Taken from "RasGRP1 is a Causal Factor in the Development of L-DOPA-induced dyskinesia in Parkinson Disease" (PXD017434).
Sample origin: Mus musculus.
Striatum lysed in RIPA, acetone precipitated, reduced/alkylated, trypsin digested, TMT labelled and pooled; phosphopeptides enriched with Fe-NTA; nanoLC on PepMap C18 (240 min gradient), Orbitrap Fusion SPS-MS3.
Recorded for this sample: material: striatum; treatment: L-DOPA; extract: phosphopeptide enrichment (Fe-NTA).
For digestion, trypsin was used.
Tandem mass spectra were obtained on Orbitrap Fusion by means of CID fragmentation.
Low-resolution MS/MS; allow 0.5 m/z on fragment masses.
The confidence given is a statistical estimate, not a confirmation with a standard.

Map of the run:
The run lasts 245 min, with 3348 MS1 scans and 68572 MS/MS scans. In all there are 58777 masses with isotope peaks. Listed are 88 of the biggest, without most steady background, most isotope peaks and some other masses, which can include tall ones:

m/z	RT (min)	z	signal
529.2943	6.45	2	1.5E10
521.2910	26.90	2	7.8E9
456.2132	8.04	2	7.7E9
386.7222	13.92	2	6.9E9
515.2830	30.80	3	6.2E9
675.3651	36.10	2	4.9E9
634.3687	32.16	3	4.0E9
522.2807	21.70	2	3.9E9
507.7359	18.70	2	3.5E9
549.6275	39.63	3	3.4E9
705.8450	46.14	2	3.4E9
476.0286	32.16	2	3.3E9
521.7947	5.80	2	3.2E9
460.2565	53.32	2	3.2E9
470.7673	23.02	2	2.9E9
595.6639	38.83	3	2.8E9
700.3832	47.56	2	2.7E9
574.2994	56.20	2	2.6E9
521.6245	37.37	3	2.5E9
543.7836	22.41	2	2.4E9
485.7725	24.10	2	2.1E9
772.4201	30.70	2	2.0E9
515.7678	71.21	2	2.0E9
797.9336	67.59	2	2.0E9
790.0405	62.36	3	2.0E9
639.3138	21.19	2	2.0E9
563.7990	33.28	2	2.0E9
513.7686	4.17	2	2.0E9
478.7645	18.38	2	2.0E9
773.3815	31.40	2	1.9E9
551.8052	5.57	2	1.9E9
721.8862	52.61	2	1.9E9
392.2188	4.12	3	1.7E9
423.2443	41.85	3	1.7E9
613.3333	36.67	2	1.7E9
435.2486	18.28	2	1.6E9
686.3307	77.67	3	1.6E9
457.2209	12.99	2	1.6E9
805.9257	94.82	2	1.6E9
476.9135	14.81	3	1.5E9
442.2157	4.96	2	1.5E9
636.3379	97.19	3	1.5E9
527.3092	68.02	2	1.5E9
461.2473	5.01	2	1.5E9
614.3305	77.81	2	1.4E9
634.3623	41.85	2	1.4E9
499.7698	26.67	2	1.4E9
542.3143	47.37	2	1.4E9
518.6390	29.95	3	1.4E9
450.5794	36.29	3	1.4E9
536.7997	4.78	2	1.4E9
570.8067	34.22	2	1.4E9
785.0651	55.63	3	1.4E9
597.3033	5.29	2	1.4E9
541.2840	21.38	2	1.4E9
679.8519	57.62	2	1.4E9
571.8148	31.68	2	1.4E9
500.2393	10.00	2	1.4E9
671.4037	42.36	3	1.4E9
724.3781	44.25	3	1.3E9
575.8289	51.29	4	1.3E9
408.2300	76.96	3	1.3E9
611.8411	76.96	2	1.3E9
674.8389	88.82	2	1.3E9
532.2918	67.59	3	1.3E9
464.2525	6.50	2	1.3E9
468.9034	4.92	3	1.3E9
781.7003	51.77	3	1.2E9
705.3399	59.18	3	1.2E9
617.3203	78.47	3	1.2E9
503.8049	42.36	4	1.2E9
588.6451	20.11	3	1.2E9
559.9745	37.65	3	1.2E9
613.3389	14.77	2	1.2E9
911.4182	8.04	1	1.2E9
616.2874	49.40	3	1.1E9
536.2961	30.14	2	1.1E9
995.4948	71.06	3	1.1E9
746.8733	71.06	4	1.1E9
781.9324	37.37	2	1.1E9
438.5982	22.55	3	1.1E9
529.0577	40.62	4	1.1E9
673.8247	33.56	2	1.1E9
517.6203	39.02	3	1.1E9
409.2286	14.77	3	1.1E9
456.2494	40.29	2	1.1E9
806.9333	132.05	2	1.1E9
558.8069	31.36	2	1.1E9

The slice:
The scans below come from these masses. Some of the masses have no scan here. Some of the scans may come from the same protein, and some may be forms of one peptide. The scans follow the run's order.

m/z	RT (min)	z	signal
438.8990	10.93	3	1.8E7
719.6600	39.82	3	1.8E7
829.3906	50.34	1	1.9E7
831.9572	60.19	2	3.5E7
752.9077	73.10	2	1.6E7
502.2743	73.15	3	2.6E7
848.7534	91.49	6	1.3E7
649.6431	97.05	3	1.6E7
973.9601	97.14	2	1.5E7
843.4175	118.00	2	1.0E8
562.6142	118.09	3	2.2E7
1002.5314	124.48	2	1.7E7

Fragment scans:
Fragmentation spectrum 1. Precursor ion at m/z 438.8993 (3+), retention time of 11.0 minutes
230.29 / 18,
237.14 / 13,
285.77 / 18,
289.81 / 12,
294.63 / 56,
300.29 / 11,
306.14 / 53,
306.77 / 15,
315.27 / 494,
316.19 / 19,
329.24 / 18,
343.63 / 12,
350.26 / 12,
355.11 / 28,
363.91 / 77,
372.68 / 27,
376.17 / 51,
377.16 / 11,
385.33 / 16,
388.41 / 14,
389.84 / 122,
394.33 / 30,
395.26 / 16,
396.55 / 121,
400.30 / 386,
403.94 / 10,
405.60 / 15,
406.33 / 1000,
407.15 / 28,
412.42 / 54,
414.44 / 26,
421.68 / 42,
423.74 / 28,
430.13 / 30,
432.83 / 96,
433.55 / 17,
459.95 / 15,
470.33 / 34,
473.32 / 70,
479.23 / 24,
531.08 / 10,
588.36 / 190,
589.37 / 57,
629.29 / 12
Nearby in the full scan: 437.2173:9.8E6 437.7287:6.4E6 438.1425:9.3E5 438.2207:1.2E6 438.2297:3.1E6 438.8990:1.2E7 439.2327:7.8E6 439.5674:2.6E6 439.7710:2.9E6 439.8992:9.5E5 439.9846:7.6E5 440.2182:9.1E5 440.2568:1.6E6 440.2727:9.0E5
Best candidate: (tmt)-RSSS(ph)PDK(tmt) (very likely, 85%)
Source protein: Coiled-coil domain-containing protein 6 (Ccdc6, D3YZP9)
Peak labels:
230.29 / 18 unknown,
237.14 / 13 unknown,
285.77 / 18 unknown,
289.81 / 12 unknown,
294.63 / 56 unknown,
300.29 / 11 unknown,
306.14 / 53 unknown,
306.77 / 15 unknown,
315.27 / 494 b4-H3PO4++,
316.19 / 19 unknown,
329.24 / 18 unknown,
343.63 / 12 unknown,
350.26 / 12 unknown,
355.11 / 28 unknown,
363.91 / 77 b5-H3PO4++,
372.68 / 27 y5-H3PO4++,
376.17 / 51 y1+,
377.16 / 11 y1+ iso1,
385.33 / 16 unknown,
388.41 / 14 unknown,
389.84 / 122 unknown,
394.33 / 30 unknown,
395.26 / 16 unknown,
396.55 / 121 unknown,
400.30 / 386 unknown,
403.94 / 10 unknown,
405.60 / 15 unknown,
406.33 / 1000 prec-H3PO4+++,
407.15 / 28 unknown,
412.42 / 54 unknown,
414.44 / 26 unknown,
421.68 / 42 unknown,
423.74 / 28 unknown,
430.13 / 30 unknown,
432.83 / 96 prec-H2O+++,
433.55 / 17 unknown,
459.95 / 15 unknown,
470.33 / 34 b6++,
473.32 / 70 unknown,
479.23 / 24 unknown,
531.08 / 10 unknown,
588.36 / 190 y3+,
589.37 / 57 y3+ iso1,
629.29 / 12 unknown

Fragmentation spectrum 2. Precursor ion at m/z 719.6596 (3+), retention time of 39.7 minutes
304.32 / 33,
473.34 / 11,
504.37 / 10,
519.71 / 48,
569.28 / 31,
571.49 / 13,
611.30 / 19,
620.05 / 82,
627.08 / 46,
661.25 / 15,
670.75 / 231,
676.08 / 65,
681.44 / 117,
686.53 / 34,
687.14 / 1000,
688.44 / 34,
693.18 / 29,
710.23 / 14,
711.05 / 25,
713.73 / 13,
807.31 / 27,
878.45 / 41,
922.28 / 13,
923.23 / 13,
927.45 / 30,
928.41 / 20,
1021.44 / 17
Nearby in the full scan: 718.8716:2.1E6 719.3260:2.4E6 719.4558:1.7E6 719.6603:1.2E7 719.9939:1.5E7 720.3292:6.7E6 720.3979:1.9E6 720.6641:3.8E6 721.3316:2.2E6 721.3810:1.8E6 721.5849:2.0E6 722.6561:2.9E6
Best candidate: (tmt)-AGPAASRES(ph)VDSSEAEER (likely, 65%); alternatively (tmt)-AGPAAS(ph)RESVDSSEAEER (long shot, 25%)
Same sequence; the site is what is uncertain.
Source protein: RIKEN cDNA 5031439G07 gene (5031439G07Rik, B1APX2)
Peak labels (top candidate):
304.32 / 33 y2+,
473.34 / 11 unknown,
504.37 / 10 unknown,
519.71 / 48 b9-H3PO4++,
569.28 / 31 unknown,
571.49 / 13 unknown,
611.30 / 19 unknown,
620.05 / 82 y17+++,
627.08 / 46 b11-H3PO4++,
661.25 / 15 unknown,
670.75 / 231 b12-H3PO4++,
676.08 / 65 b11++,
681.44 / 117 unknown,
686.53 / 34 unknown,
687.14 / 1000 prec-H3PO4+++,
688.44 / 34 y12-H3PO4++,
693.18 / 29 unknown,
710.23 / 14 unknown,
711.05 / 25 unknown,
713.73 / 13 unknown,
807.31 / 27 y7+,
878.45 / 41 b16-H3PO4++,
922.28 / 13 unknown,
923.23 / 13 unknown,
927.45 / 30 b16++,
928.41 / 20 unknown,
1021.44 / 17 y9+

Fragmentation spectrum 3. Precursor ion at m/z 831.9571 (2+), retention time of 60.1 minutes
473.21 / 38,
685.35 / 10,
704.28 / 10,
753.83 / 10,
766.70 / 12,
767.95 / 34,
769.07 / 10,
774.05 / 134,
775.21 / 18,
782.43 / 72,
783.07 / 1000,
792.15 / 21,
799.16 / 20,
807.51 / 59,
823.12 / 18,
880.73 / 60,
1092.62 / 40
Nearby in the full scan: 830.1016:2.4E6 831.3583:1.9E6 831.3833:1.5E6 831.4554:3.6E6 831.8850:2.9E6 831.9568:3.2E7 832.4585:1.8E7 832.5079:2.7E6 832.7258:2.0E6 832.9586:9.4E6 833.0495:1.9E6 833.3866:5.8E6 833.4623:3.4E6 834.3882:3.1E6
Best candidate: (tmt)-SSS(ph)PDK(tmt)FK(tmt) (toss-up, 60%); alternatively (tmt)-S(ph)SSPDK(tmt)FK(tmt) (long shot, 15%); alternatively (tmt)-SS(ph)SPDK(tmt)FK(tmt) (long shot, 10%)
Same sequence; the site is what is uncertain.
Source protein: Coiled-coil domain-containing protein 6 (Ccdc6, D3YZP9)
Peak labels (top candidate):
473.21 / 38 b3-H3PO4+,
685.35 / 10 b5-H3PO4+,
704.28 / 10 unknown,
753.83 / 10 unknown,
766.70 / 12 unknown,
767.95 / 34 unknown,
769.07 / 10 unknown,
774.05 / 134 unknown,
775.21 / 18 unknown,
782.43 / 72 unknown,
783.07 / 1000 prec-H3PO4++,
792.15 / 21 unknown,
799.16 / 20 unknown,
807.51 / 59 unknown,
823.12 / 18 unknown,
880.73 / 60 y3+,
1092.62 / 40 y5+

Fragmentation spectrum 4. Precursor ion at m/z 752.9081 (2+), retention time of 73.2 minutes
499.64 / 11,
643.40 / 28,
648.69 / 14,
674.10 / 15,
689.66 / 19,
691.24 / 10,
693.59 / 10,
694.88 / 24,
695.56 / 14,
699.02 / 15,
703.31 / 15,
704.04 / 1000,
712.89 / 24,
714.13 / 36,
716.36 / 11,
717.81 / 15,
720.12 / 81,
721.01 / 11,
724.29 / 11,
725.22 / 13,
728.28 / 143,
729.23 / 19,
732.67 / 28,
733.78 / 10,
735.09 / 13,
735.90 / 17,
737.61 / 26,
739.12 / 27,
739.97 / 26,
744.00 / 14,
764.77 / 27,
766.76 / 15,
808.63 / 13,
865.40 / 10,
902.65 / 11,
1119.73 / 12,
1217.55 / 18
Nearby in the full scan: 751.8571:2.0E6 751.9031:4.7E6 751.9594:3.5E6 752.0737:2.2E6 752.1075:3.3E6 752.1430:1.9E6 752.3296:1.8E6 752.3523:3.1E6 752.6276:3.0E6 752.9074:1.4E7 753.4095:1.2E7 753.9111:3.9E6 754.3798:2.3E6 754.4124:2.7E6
Best candidate: (tmt)-LRPVS(ph)PEEIR (very likely, 90%)
Source protein: Spire type actin nucleation factor 1 (Spire1, A0A5H1ZRL1)
Peak labels:
499.64 / 11 unknown,
643.40 / 28 y5+,
648.69 / 14 unknown,
674.10 / 15 unknown,
689.66 / 19 unknown,
691.24 / 10 unknown,
693.59 / 10 unknown,
694.88 / 24 unknown,
695.56 / 14 unknown,
699.02 / 15 unknown,
703.31 / 15 unknown,
704.04 / 1000 prec-H3PO4++,
712.89 / 24 unknown,
714.13 / 36 unknown,
716.36 / 11 unknown,
717.81 / 15 unknown,
720.12 / 81 unknown,
721.01 / 11 unknown,
724.29 / 11 unknown,
725.22 / 13 unknown,
728.28 / 143 unknown,
729.23 / 19 unknown,
732.67 / 28 unknown,
733.78 / 10 unknown,
735.09 / 13 unknown,
735.90 / 17 unknown,
737.61 / 26 unknown,
739.12 / 27 unknown,
739.97 / 26 unknown,
744.00 / 14 unknown,
764.77 / 27 b5-H3PO4+,
766.76 / 15 unknown,
808.63 / 13 unknown,
865.40 / 10 unknown,
902.65 / 11 unknown,
1119.73 / 12 b8-H3PO4+,
1217.55 / 18 unknown

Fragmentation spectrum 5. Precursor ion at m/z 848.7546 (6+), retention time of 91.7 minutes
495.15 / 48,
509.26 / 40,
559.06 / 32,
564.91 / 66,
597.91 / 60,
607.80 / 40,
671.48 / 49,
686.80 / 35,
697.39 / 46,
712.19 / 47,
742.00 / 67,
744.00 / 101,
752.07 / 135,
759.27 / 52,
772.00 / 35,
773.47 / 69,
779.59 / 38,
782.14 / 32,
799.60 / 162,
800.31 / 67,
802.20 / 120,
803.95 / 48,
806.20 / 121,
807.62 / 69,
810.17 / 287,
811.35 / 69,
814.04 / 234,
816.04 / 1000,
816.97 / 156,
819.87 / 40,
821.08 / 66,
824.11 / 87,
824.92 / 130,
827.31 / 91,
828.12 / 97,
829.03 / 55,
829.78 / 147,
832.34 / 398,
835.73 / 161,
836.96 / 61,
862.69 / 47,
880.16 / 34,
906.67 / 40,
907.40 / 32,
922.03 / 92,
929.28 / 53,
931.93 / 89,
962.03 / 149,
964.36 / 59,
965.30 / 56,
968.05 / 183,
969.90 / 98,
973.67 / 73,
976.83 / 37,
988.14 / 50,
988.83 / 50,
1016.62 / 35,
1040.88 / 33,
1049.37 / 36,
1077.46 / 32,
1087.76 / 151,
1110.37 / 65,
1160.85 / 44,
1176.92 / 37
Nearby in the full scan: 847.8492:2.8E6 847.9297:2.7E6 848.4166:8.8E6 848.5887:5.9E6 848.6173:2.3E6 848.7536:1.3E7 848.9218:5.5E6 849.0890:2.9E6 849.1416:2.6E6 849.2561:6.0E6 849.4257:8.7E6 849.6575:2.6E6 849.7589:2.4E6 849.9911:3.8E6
Best candidate: (tmt)-PLHYASTM(ox)TTRVC(cam)IYLSIGSYVC(cam)GFLNASINTGNTFSLFFC(cam)R via the M+3 peak (long shot, 20%); alternatively (tmt)-EVEELEQLTQQLMQDM(ox)EHPQRQSVAVNESC(cam)GK(tmt)C(cam)NQPLAR via the M+3 peak (long shot, 10%); alternatively (tmt)-EVEELEQLTQQLM(ox)QDMEHPQRQSVAVNESC(cam)GK(tmt)C(cam)NQPLAR via the M+3 peak (long shot, 10%)
Peak labels (top candidate):
495.15 / 48 unknown,
509.26 / 40 unknown,
559.06 / 32 unknown,
564.91 / 66 unknown,
597.91 / 60 unknown,
607.80 / 40 unknown,
671.48 / 49 unknown,
686.80 / 35 unknown,
697.39 / 46 unknown,
712.19 / 47 unknown,
742.00 / 67 unknown,
744.00 / 101 unknown,
752.07 / 135 unknown,
759.27 / 52 unknown,
772.00 / 35 unknown,
773.47 / 69 unknown,
779.59 / 38 unknown,
782.14 / 32 unknown,
799.60 / 162 unknown,
800.31 / 67 unknown,
802.20 / 120 unknown,
803.95 / 48 unknown,
806.20 / 121 unknown,
807.62 / 69 unknown,
810.17 / 287 unknown,
811.35 / 69 unknown,
814.04 / 234 unknown,
816.04 / 1000 unknown,
816.97 / 156 unknown,
819.87 / 40 unknown,
821.08 / 66 unknown,
824.11 / 87 unknown,
824.92 / 130 unknown,
827.31 / 91 unknown,
828.12 / 97 unknown,
829.03 / 55 unknown,
829.78 / 147 unknown,
832.34 / 398 y14++,
835.73 / 161 unknown,
836.96 / 61 unknown,
862.69 / 47 unknown,
880.16 / 34 unknown,
906.67 / 40 unknown,
907.40 / 32 unknown,
922.03 / 92 unknown,
929.28 / 53 unknown,
931.93 / 89 unknown,
962.03 / 149 unknown,
964.36 / 59 unknown,
965.30 / 56 unknown,
968.05 / 183 unknown,
969.90 / 98 unknown,
973.67 / 73 unknown,
976.83 / 37 unknown,
988.14 / 50 unknown,
988.83 / 50 unknown,
1016.62 / 35 unknown,
1040.88 / 33 unknown,
1049.37 / 36 unknown,
1077.46 / 32 y8+,
1087.76 / 151 unknown,
1110.37 / 65 unknown,
1160.85 / 44 unknown,
1176.92 / 37 unknown

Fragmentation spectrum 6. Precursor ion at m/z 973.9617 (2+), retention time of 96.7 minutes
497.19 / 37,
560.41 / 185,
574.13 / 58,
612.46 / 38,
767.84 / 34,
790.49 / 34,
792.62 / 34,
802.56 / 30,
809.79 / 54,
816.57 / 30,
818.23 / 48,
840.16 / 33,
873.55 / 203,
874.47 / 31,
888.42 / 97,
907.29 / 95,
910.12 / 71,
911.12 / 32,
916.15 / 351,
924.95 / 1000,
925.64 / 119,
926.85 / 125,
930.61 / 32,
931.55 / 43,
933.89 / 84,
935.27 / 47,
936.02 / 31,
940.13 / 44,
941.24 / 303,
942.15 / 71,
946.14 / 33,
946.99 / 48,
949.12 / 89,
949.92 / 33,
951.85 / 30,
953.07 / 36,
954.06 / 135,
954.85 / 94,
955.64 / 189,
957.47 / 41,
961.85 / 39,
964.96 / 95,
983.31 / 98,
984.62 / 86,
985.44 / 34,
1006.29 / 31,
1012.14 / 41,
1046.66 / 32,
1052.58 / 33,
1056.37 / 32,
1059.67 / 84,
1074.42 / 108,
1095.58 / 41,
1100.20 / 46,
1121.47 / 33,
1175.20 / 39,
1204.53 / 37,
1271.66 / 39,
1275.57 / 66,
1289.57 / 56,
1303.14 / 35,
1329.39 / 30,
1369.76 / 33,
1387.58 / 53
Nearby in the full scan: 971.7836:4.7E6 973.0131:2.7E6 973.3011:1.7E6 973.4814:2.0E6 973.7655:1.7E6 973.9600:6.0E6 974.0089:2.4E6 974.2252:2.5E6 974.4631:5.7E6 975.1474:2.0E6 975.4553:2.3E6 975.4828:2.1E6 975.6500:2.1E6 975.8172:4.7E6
Best candidate: (tmt)-TSSS(ph)SEWPSEPSK(tmt) (long shot, 30%); alternatively (tmt)-TS(ph)SSSEWPSEPSK(tmt) (long shot, 25%); alternatively (tmt)-TSS(ph)SSEWPSEPSK(tmt) (long shot, 20%); alternatively (tmt)-T(ph)SSSSEWPSEPSK(tmt) (long shot, 10%)
Same sequence; the site is what is uncertain.
Source protein: Rho guanine nucleotide exchange factor TIAM2 (Tiam2, Q6ZPF3)
Peak labels (top candidate):
497.19 / 37 unknown,
560.41 / 185 y3+,
574.13 / 58 unknown,
612.46 / 38 unknown,
767.84 / 34 unknown,
790.49 / 34 b6-H3PO4+,
792.62 / 34 unknown,
802.56 / 30 unknown,
809.79 / 54 unknown,
816.57 / 30 unknown,
818.23 / 48 unknown,
840.16 / 33 unknown,
873.55 / 203 y6+,
874.47 / 31 y6+ iso1,
888.42 / 97 b6+,
907.29 / 95 unknown,
910.12 / 71 unknown,
911.12 / 32 unknown,
916.15 / 351 unknown,
924.95 / 1000 prec-H3PO4++,
925.64 / 119 unknown,
926.85 / 125 unknown,
930.61 / 32 unknown,
931.55 / 43 unknown,
933.89 / 84 unknown,
935.27 / 47 unknown,
936.02 / 31 unknown,
940.13 / 44 unknown,
941.24 / 303 unknown,
942.15 / 71 unknown,
946.14 / 33 unknown,
946.99 / 48 unknown,
949.12 / 89 unknown,
949.92 / 33 unknown,
951.85 / 30 unknown,
953.07 / 36 unknown,
954.06 / 135 unknown,
954.85 / 94 unknown,
955.64 / 189 unknown,
957.47 / 41 unknown,
961.85 / 39 unknown,
964.96 / 95 prec-H2O++,
983.31 / 98 unknown,
984.62 / 86 unknown,
985.44 / 34 unknown,
1006.29 / 31 unknown,
1012.14 / 41 unknown,
1046.66 / 32 unknown,
1052.58 / 33 unknown,
1056.37 / 32 unknown,
1059.67 / 84 y7+,
1074.42 / 108 b7+,
1095.58 / 41 unknown,
1100.20 / 46 unknown,
1121.47 / 33 unknown,
1175.20 / 39 unknown,
1204.53 / 37 unknown,
1271.66 / 39 unknown,
1275.57 / 66 unknown,
1289.57 / 56 b10-H3PO4+,
1303.14 / 35 unknown,
1329.39 / 30 unknown,
1369.76 / 33 unknown,
1387.58 / 53 b10+

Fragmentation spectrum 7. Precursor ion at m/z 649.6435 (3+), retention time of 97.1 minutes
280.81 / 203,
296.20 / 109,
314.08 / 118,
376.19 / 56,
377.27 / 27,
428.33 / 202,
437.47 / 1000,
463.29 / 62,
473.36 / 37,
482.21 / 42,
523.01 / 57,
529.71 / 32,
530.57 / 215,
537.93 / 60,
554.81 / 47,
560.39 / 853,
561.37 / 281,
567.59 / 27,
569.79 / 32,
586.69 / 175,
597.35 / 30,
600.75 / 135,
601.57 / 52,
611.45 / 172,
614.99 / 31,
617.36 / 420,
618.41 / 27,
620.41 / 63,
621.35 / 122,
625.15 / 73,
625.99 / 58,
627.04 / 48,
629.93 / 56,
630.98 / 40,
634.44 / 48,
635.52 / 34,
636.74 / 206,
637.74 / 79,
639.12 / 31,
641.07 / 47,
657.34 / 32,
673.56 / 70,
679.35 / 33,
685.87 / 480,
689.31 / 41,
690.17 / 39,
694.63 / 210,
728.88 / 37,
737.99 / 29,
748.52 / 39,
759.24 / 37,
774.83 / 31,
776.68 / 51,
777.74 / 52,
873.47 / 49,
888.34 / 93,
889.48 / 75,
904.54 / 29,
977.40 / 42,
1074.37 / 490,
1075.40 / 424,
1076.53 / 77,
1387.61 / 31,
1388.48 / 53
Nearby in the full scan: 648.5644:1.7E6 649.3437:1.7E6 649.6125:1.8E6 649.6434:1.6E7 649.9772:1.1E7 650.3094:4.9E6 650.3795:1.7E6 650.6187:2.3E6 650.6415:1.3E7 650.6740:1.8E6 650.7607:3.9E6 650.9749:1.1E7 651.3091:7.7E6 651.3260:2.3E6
Best candidate: (tmt)-TSS(ph)SSEWPSEPSK(tmt) (long shot, 30%); alternatively (tmt)-TS(ph)SSSEWPSEPSK(tmt) (long shot, 25%); alternatively (tmt)-TSSS(ph)SEWPSEPSK(tmt) (long shot, 20%); alternatively (tmt)-TSSSS(ph)EWPSEPSK(tmt) (long shot, 15%)
Same sequence; the site is what is uncertain.
Source protein: Rho guanine nucleotide exchange factor TIAM2 (Tiam2, Q6ZPF3)
Peak labels (top candidate):
280.81 / 203 y3++,
296.20 / 109 unknown,
314.08 / 118 unknown,
376.19 / 56 y1+,
377.27 / 27 unknown,
428.33 / 202 y6-H2O++,
437.47 / 1000 y6++,
463.29 / 62 y2+,
473.36 / 37 unknown,
482.21 / 42 unknown,
523.01 / 57 unknown,
529.71 / 32 unknown,
530.57 / 215 y7++,
537.93 / 60 unknown,
554.81 / 47 unknown,
560.39 / 853 y3+,
561.37 / 281 y3+ iso1,
567.59 / 27 unknown,
569.79 / 32 unknown,
586.69 / 175 b8++,
597.35 / 30 unknown,
600.75 / 135 unknown,
601.57 / 52 unknown,
611.45 / 172 unknown,
614.99 / 31 unknown,
617.36 / 420 prec-H3PO4+++,
618.41 / 27 unknown,
620.41 / 63 unknown,
621.35 / 122 unknown,
625.15 / 73 unknown,
625.99 / 58 unknown,
627.04 / 48 unknown,
629.93 / 56 unknown,
630.98 / 40 unknown,
634.44 / 48 unknown,
635.52 / 34 unknown,
636.74 / 206 unknown,
637.74 / 79 unknown,
639.12 / 31 unknown,
641.07 / 47 unknown,
657.34 / 32 unknown,
673.56 / 70 unknown,
679.35 / 33 unknown,
685.87 / 480 unknown,
689.31 / 41 y4+,
690.17 / 39 unknown,
694.63 / 210 b10++,
728.88 / 37 unknown,
737.99 / 29 unknown,
748.52 / 39 unknown,
759.24 / 37 b5+,
774.83 / 31 unknown,
776.68 / 51 unknown,
777.74 / 52 unknown,
873.47 / 49 y6+,
888.34 / 93 b6+,
889.48 / 75 unknown,
904.54 / 29 unknown,
977.40 / 42 unknown,
1074.37 / 490 b7+,
1075.40 / 424 b7+ iso1,
1076.53 / 77 unknown,
1387.61 / 31 b10+,
1388.48 / 53 unknown

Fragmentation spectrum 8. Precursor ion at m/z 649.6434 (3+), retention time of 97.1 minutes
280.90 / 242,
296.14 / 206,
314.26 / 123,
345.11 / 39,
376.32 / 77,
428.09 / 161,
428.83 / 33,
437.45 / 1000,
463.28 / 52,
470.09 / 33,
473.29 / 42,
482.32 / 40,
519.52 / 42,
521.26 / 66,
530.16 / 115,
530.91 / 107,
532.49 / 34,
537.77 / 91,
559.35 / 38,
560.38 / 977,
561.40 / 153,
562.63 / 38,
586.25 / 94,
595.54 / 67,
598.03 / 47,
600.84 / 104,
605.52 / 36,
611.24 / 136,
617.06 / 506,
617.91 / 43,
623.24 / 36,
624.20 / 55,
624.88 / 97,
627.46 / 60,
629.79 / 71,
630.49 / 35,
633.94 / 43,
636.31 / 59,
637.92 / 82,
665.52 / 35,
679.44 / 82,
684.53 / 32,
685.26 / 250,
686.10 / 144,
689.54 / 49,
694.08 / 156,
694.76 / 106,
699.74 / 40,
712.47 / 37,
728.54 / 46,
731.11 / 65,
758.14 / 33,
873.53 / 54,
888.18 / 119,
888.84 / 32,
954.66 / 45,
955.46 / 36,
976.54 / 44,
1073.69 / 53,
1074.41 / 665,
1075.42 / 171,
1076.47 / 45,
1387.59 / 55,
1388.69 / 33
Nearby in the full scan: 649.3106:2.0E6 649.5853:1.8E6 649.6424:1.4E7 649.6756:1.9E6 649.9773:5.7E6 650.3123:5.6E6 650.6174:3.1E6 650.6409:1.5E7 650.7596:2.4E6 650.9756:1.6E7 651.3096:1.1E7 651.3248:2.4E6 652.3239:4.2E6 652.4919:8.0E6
Best candidate: (tmt)-TSSS(ph)SEWPSEPSK(tmt) (long shot, 25%); alternatively (tmt)-TSS(ph)SSEWPSEPSK(tmt) (long shot, 25%); alternatively (tmt)-TSSSS(ph)EWPSEPSK(tmt) (long shot, 20%); alternatively (tmt)-TS(ph)SSSEWPSEPSK(tmt) (long shot, 20%)
Same sequence; the site is what is uncertain.
Source protein: Rho guanine nucleotide exchange factor TIAM2 (Tiam2, Q6ZPF3)
Peak labels (top candidate):
280.90 / 242 y3++,
296.14 / 206 unknown,
314.26 / 123 unknown,
345.11 / 39 unknown,
376.32 / 77 y1+,
428.09 / 161 unknown,
428.83 / 33 unknown,
437.45 / 1000 y6++,
463.28 / 52 y2+,
470.09 / 33 unknown,
473.29 / 42 unknown,
482.32 / 40 unknown,
519.52 / 42 unknown,
521.26 / 66 unknown,
530.16 / 115 y7++,
530.91 / 107 unknown,
532.49 / 34 unknown,
537.77 / 91 unknown,
559.35 / 38 unknown,
560.38 / 977 y3+,
561.40 / 153 y3+ iso1,
562.63 / 38 unknown,
586.25 / 94 unknown,
595.54 / 67 unknown,
598.03 / 47 unknown,
600.84 / 104 unknown,
605.52 / 36 unknown,
611.24 / 136 unknown,
617.06 / 506 prec-H3PO4+++,
617.91 / 43 unknown,
623.24 / 36 unknown,
624.20 / 55 unknown,
624.88 / 97 unknown,
627.46 / 60 unknown,
629.79 / 71 unknown,
630.49 / 35 unknown,
633.94 / 43 unknown,
636.31 / 59 unknown,
637.92 / 82 unknown,
665.52 / 35 unknown,
679.44 / 82 unknown,
684.53 / 32 unknown,
685.26 / 250 b10-H2O++,
686.10 / 144 unknown,
689.54 / 49 y4+,
694.08 / 156 unknown,
694.76 / 106 b10++,
699.74 / 40 unknown,
712.47 / 37 unknown,
728.54 / 46 unknown,
731.11 / 65 unknown,
758.14 / 33 unknown,
873.53 / 54 y6+,
888.18 / 119 b6+,
888.84 / 32 unknown,
954.66 / 45 unknown,
955.46 / 36 unknown,
976.54 / 44 b7-H3PO4+,
1073.69 / 53 unknown,
1074.41 / 665 b7+,
1075.42 / 171 b7+ iso1,
1076.47 / 45 unknown,
1387.59 / 55 b10+,
1388.69 / 33 b10+ iso1

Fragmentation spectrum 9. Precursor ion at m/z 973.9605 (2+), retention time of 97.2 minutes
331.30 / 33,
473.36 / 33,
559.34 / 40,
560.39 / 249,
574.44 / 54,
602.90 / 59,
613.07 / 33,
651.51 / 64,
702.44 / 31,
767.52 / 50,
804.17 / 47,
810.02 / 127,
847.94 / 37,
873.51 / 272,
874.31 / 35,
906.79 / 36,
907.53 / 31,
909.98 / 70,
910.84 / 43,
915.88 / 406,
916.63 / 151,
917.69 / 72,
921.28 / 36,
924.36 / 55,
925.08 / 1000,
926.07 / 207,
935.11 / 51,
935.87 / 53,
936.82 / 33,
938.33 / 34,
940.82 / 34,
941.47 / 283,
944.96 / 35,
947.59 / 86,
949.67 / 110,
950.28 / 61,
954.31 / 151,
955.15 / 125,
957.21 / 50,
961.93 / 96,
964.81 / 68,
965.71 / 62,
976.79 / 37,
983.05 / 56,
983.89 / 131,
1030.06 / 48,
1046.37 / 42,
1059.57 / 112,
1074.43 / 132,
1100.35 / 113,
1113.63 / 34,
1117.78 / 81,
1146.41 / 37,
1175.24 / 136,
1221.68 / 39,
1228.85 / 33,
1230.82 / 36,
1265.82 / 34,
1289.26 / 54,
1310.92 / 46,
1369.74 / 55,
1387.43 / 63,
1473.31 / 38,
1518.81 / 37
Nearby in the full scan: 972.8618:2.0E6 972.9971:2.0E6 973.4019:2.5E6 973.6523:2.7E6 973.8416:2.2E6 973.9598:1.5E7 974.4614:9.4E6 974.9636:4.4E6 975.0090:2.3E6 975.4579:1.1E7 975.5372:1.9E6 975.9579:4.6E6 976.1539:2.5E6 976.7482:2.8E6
Best candidate: (tmt)-TSSS(ph)SEWPSEPSK(tmt) (long shot, 30%); alternatively (tmt)-TSS(ph)SSEWPSEPSK(tmt) (long shot, 25%); alternatively (tmt)-TSSSS(ph)EWPSEPSK(tmt) (long shot, 20%); alternatively (tmt)-TS(ph)SSSEWPSEPSK(tmt) (long shot, 20%)
Same sequence; the site is what is uncertain.
Source protein: Rho guanine nucleotide exchange factor TIAM2 (Tiam2, Q6ZPF3)
Peak labels (top candidate):
331.30 / 33 b1+,
473.36 / 33 unknown,
559.34 / 40 unknown,
560.39 / 249 y3+,
574.44 / 54 b4-H3PO4+,
602.90 / 59 unknown,
613.07 / 33 unknown,
651.51 / 64 unknown,
702.44 / 31 unknown,
767.52 / 50 unknown,
804.17 / 47 unknown,
810.02 / 127 unknown,
847.94 / 37 unknown,
873.51 / 272 y6+,
874.31 / 35 y6+ iso1,
906.79 / 36 unknown,
907.53 / 31 unknown,
909.98 / 70 unknown,
910.84 / 43 unknown,
915.88 / 406 unknown,
916.63 / 151 unknown,
917.69 / 72 unknown,
921.28 / 36 unknown,
924.36 / 55 unknown,
925.08 / 1000 prec-H3PO4++,
926.07 / 207 unknown,
935.11 / 51 unknown,
935.87 / 53 unknown,
936.82 / 33 unknown,
938.33 / 34 unknown,
940.82 / 34 unknown,
941.47 / 283 unknown,
944.96 / 35 unknown,
947.59 / 86 unknown,
949.67 / 110 unknown,
950.28 / 61 unknown,
954.31 / 151 unknown,
955.15 / 125 unknown,
957.21 / 50 unknown,
961.93 / 96 unknown,
964.81 / 68 unknown,
965.71 / 62 unknown,
976.79 / 37 unknown,
983.05 / 56 unknown,
983.89 / 131 unknown,
1030.06 / 48 unknown,
1046.37 / 42 unknown,
1059.57 / 112 y7+,
1074.43 / 132 b7+,
1100.35 / 113 unknown,
1113.63 / 34 unknown,
1117.78 / 81 unknown,
1146.41 / 37 unknown,
1175.24 / 136 unknown,
1221.68 / 39 unknown,
1228.85 / 33 unknown,
1230.82 / 36 unknown,
1265.82 / 34 unknown,
1289.26 / 54 unknown,
1310.92 / 46 unknown,
1369.74 / 55 unknown,
1387.43 / 63 b10+,
1473.31 / 38 unknown,
1518.81 / 37 y12-H3PO4+

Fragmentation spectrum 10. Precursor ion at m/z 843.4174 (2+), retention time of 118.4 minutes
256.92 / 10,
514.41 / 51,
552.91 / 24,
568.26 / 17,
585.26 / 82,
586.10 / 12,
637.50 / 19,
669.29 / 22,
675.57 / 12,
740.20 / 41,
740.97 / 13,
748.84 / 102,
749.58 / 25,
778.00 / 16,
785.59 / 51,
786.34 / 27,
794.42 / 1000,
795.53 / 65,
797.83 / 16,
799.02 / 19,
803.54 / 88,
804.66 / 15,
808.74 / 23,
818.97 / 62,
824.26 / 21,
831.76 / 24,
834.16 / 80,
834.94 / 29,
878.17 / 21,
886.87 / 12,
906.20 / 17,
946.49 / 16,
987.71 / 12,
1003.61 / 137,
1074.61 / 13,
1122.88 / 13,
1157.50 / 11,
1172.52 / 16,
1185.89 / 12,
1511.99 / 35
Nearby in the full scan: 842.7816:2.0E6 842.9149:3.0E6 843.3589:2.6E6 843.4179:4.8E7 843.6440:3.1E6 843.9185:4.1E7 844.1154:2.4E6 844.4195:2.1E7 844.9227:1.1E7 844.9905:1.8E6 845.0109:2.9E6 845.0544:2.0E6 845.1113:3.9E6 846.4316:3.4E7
Best candidate: (tmt)-LGNPYC(cam)S(ph)PTLVR (very likely, 90%)
Source protein: SH2 domain-containing protein 5 (Sh2d5, Q8JZW5)
Peak labels:
256.92 / 10 unknown,
514.41 / 51 b3+,
552.91 / 24 unknown,
568.26 / 17 unknown,
585.26 / 82 y5+,
586.10 / 12 y5+ iso1,
637.50 / 19 unknown,
669.29 / 22 unknown,
675.57 / 12 unknown,
740.20 / 41 unknown,
740.97 / 13 unknown,
748.84 / 102 unknown,
749.58 / 25 unknown,
778.00 / 16 unknown,
785.59 / 51 unknown,
786.34 / 27 unknown,
794.42 / 1000 prec-H3PO4++,
795.53 / 65 unknown,
797.83 / 16 unknown,
799.02 / 19 unknown,
803.54 / 88 unknown,
804.66 / 15 unknown,
808.74 / 23 unknown,
818.97 / 62 unknown,
824.26 / 21 unknown,
831.76 / 24 unknown,
834.16 / 80 prec-H2O++,
834.94 / 29 unknown,
878.17 / 21 unknown,
886.87 / 12 unknown,
906.20 / 17 unknown,
946.49 / 16 unknown,
987.71 / 12 unknown,
1003.61 / 137 b7-H3PO4+,
1074.61 / 13 y9-H3PO4+,
1122.88 / 13 unknown,
1157.50 / 11 unknown,
1172.52 / 16 unknown,
1185.89 / 12 unknown,
1511.99 / 35 b11+

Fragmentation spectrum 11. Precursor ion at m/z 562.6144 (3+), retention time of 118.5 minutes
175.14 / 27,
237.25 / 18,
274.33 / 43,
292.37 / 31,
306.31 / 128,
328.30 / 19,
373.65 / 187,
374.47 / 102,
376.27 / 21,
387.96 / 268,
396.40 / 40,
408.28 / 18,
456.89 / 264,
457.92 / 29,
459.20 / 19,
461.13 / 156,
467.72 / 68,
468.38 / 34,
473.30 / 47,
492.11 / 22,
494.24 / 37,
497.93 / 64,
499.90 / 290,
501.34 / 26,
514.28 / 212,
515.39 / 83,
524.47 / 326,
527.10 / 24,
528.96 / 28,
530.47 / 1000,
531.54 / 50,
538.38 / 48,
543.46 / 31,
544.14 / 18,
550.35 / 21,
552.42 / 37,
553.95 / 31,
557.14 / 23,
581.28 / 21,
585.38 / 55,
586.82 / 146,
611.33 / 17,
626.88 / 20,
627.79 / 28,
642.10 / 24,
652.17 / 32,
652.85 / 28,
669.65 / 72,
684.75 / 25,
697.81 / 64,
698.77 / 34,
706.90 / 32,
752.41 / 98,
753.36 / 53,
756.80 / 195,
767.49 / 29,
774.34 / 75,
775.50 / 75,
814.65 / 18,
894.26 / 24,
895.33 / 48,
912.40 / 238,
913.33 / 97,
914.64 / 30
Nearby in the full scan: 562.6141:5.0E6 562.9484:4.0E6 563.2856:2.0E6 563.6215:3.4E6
Best candidate: (tmt)-LGNPYC(cam)S(ph)PTLVR (near certain, 98%)
Source protein: SH2 domain-containing protein 5 (Sh2d5, Q8JZW5)
Peak labels:
175.14 / 27 y1+,
237.25 / 18 unknown,
274.33 / 43 y2+,
292.37 / 31 unknown,
306.31 / 128 b4++,
328.30 / 19 unknown,
373.65 / 187 unknown,
374.47 / 102 unknown,
376.27 / 21 unknown,
387.96 / 268 b5++,
396.40 / 40 unknown,
408.28 / 18 unknown,
456.89 / 264 y7++,
457.92 / 29 unknown,
459.20 / 19 unknown,
461.13 / 156 unknown,
467.72 / 68 b6++,
468.38 / 34 unknown,
473.30 / 47 unknown,
492.11 / 22 unknown,
494.24 / 37 unknown,
497.93 / 64 unknown,
499.90 / 290 unknown,
501.34 / 26 unknown,
514.28 / 212 b3+,
515.39 / 83 b3+ iso1,
524.47 / 326 unknown,
527.10 / 24 unknown,
528.96 / 28 unknown,
530.47 / 1000 unknown,
531.54 / 50 unknown,
538.38 / 48 unknown,
543.46 / 31 unknown,
544.14 / 18 unknown,
550.35 / 21 unknown,
552.42 / 37 unknown,
553.95 / 31 unknown,
557.14 / 23 unknown,
581.28 / 21 unknown,
585.38 / 55 y5+,
586.82 / 146 y9++,
611.33 / 17 b4+,
626.88 / 20 unknown,
627.79 / 28 unknown,
642.10 / 24 unknown,
652.17 / 32 unknown,
652.85 / 28 unknown,
669.65 / 72 unknown,
684.75 / 25 unknown,
697.81 / 64 unknown,
698.77 / 34 unknown,
706.90 / 32 unknown,
752.41 / 98 y6+,
753.36 / 53 y6+ iso1,
756.80 / 195 b11++,
767.49 / 29 unknown,
774.34 / 75 b5+,
775.50 / 75 unknown,
814.65 / 18 unknown,
894.26 / 24 unknown,
895.33 / 48 unknown,
912.40 / 238 y7+,
913.33 / 97 y7+ iso1,
914.64 / 30 unknown

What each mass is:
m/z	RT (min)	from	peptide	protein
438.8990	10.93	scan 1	(tmt)-RSSS(ph)PDK(tmt)	Ccdc6
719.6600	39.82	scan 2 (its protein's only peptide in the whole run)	(tmt)-AGPAASRES(ph)VDSSEAEER (site uncertain)	RIKEN cDNA 5031439G07 gene (B1APX2) (rests on one peptide)
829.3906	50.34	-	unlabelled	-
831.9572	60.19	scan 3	(tmt)-SSS(ph)PDK(tmt)FK(tmt) (site uncertain)	Ccdc6
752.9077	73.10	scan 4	(tmt)-LRPVS(ph)PEEIR	Spire1
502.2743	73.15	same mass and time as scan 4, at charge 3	(tmt)-LRPVS(ph)PEEIR	Spire1
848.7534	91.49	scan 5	(tmt)-PLHYASTM(ox)TTRVC(cam)IYLSIGSYVC(cam)GFLNASINTGNTFSLFFC(cam)R via the M+3 peak (only a guess)	-
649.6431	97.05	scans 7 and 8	(tmt)-TSS(ph)SSEWPSEPSK(tmt) (site uncertain)	Tiam2
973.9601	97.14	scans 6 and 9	(tmt)-TSSS(ph)SEWPSEPSK(tmt) (site uncertain)	Tiam2
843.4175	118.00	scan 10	(tmt)-LGNPYC(cam)S(ph)PTLVR	Sh2d5
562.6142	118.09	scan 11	(tmt)-LGNPYC(cam)S(ph)PTLVR	Sh2d5
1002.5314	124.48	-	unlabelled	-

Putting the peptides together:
- Scans 1 and 3: 2 peptides of Coiled-coil domain-containing protein 6 (Ccdc6, D3YZP9). These scans cover residues 409-417 of its 469 residues.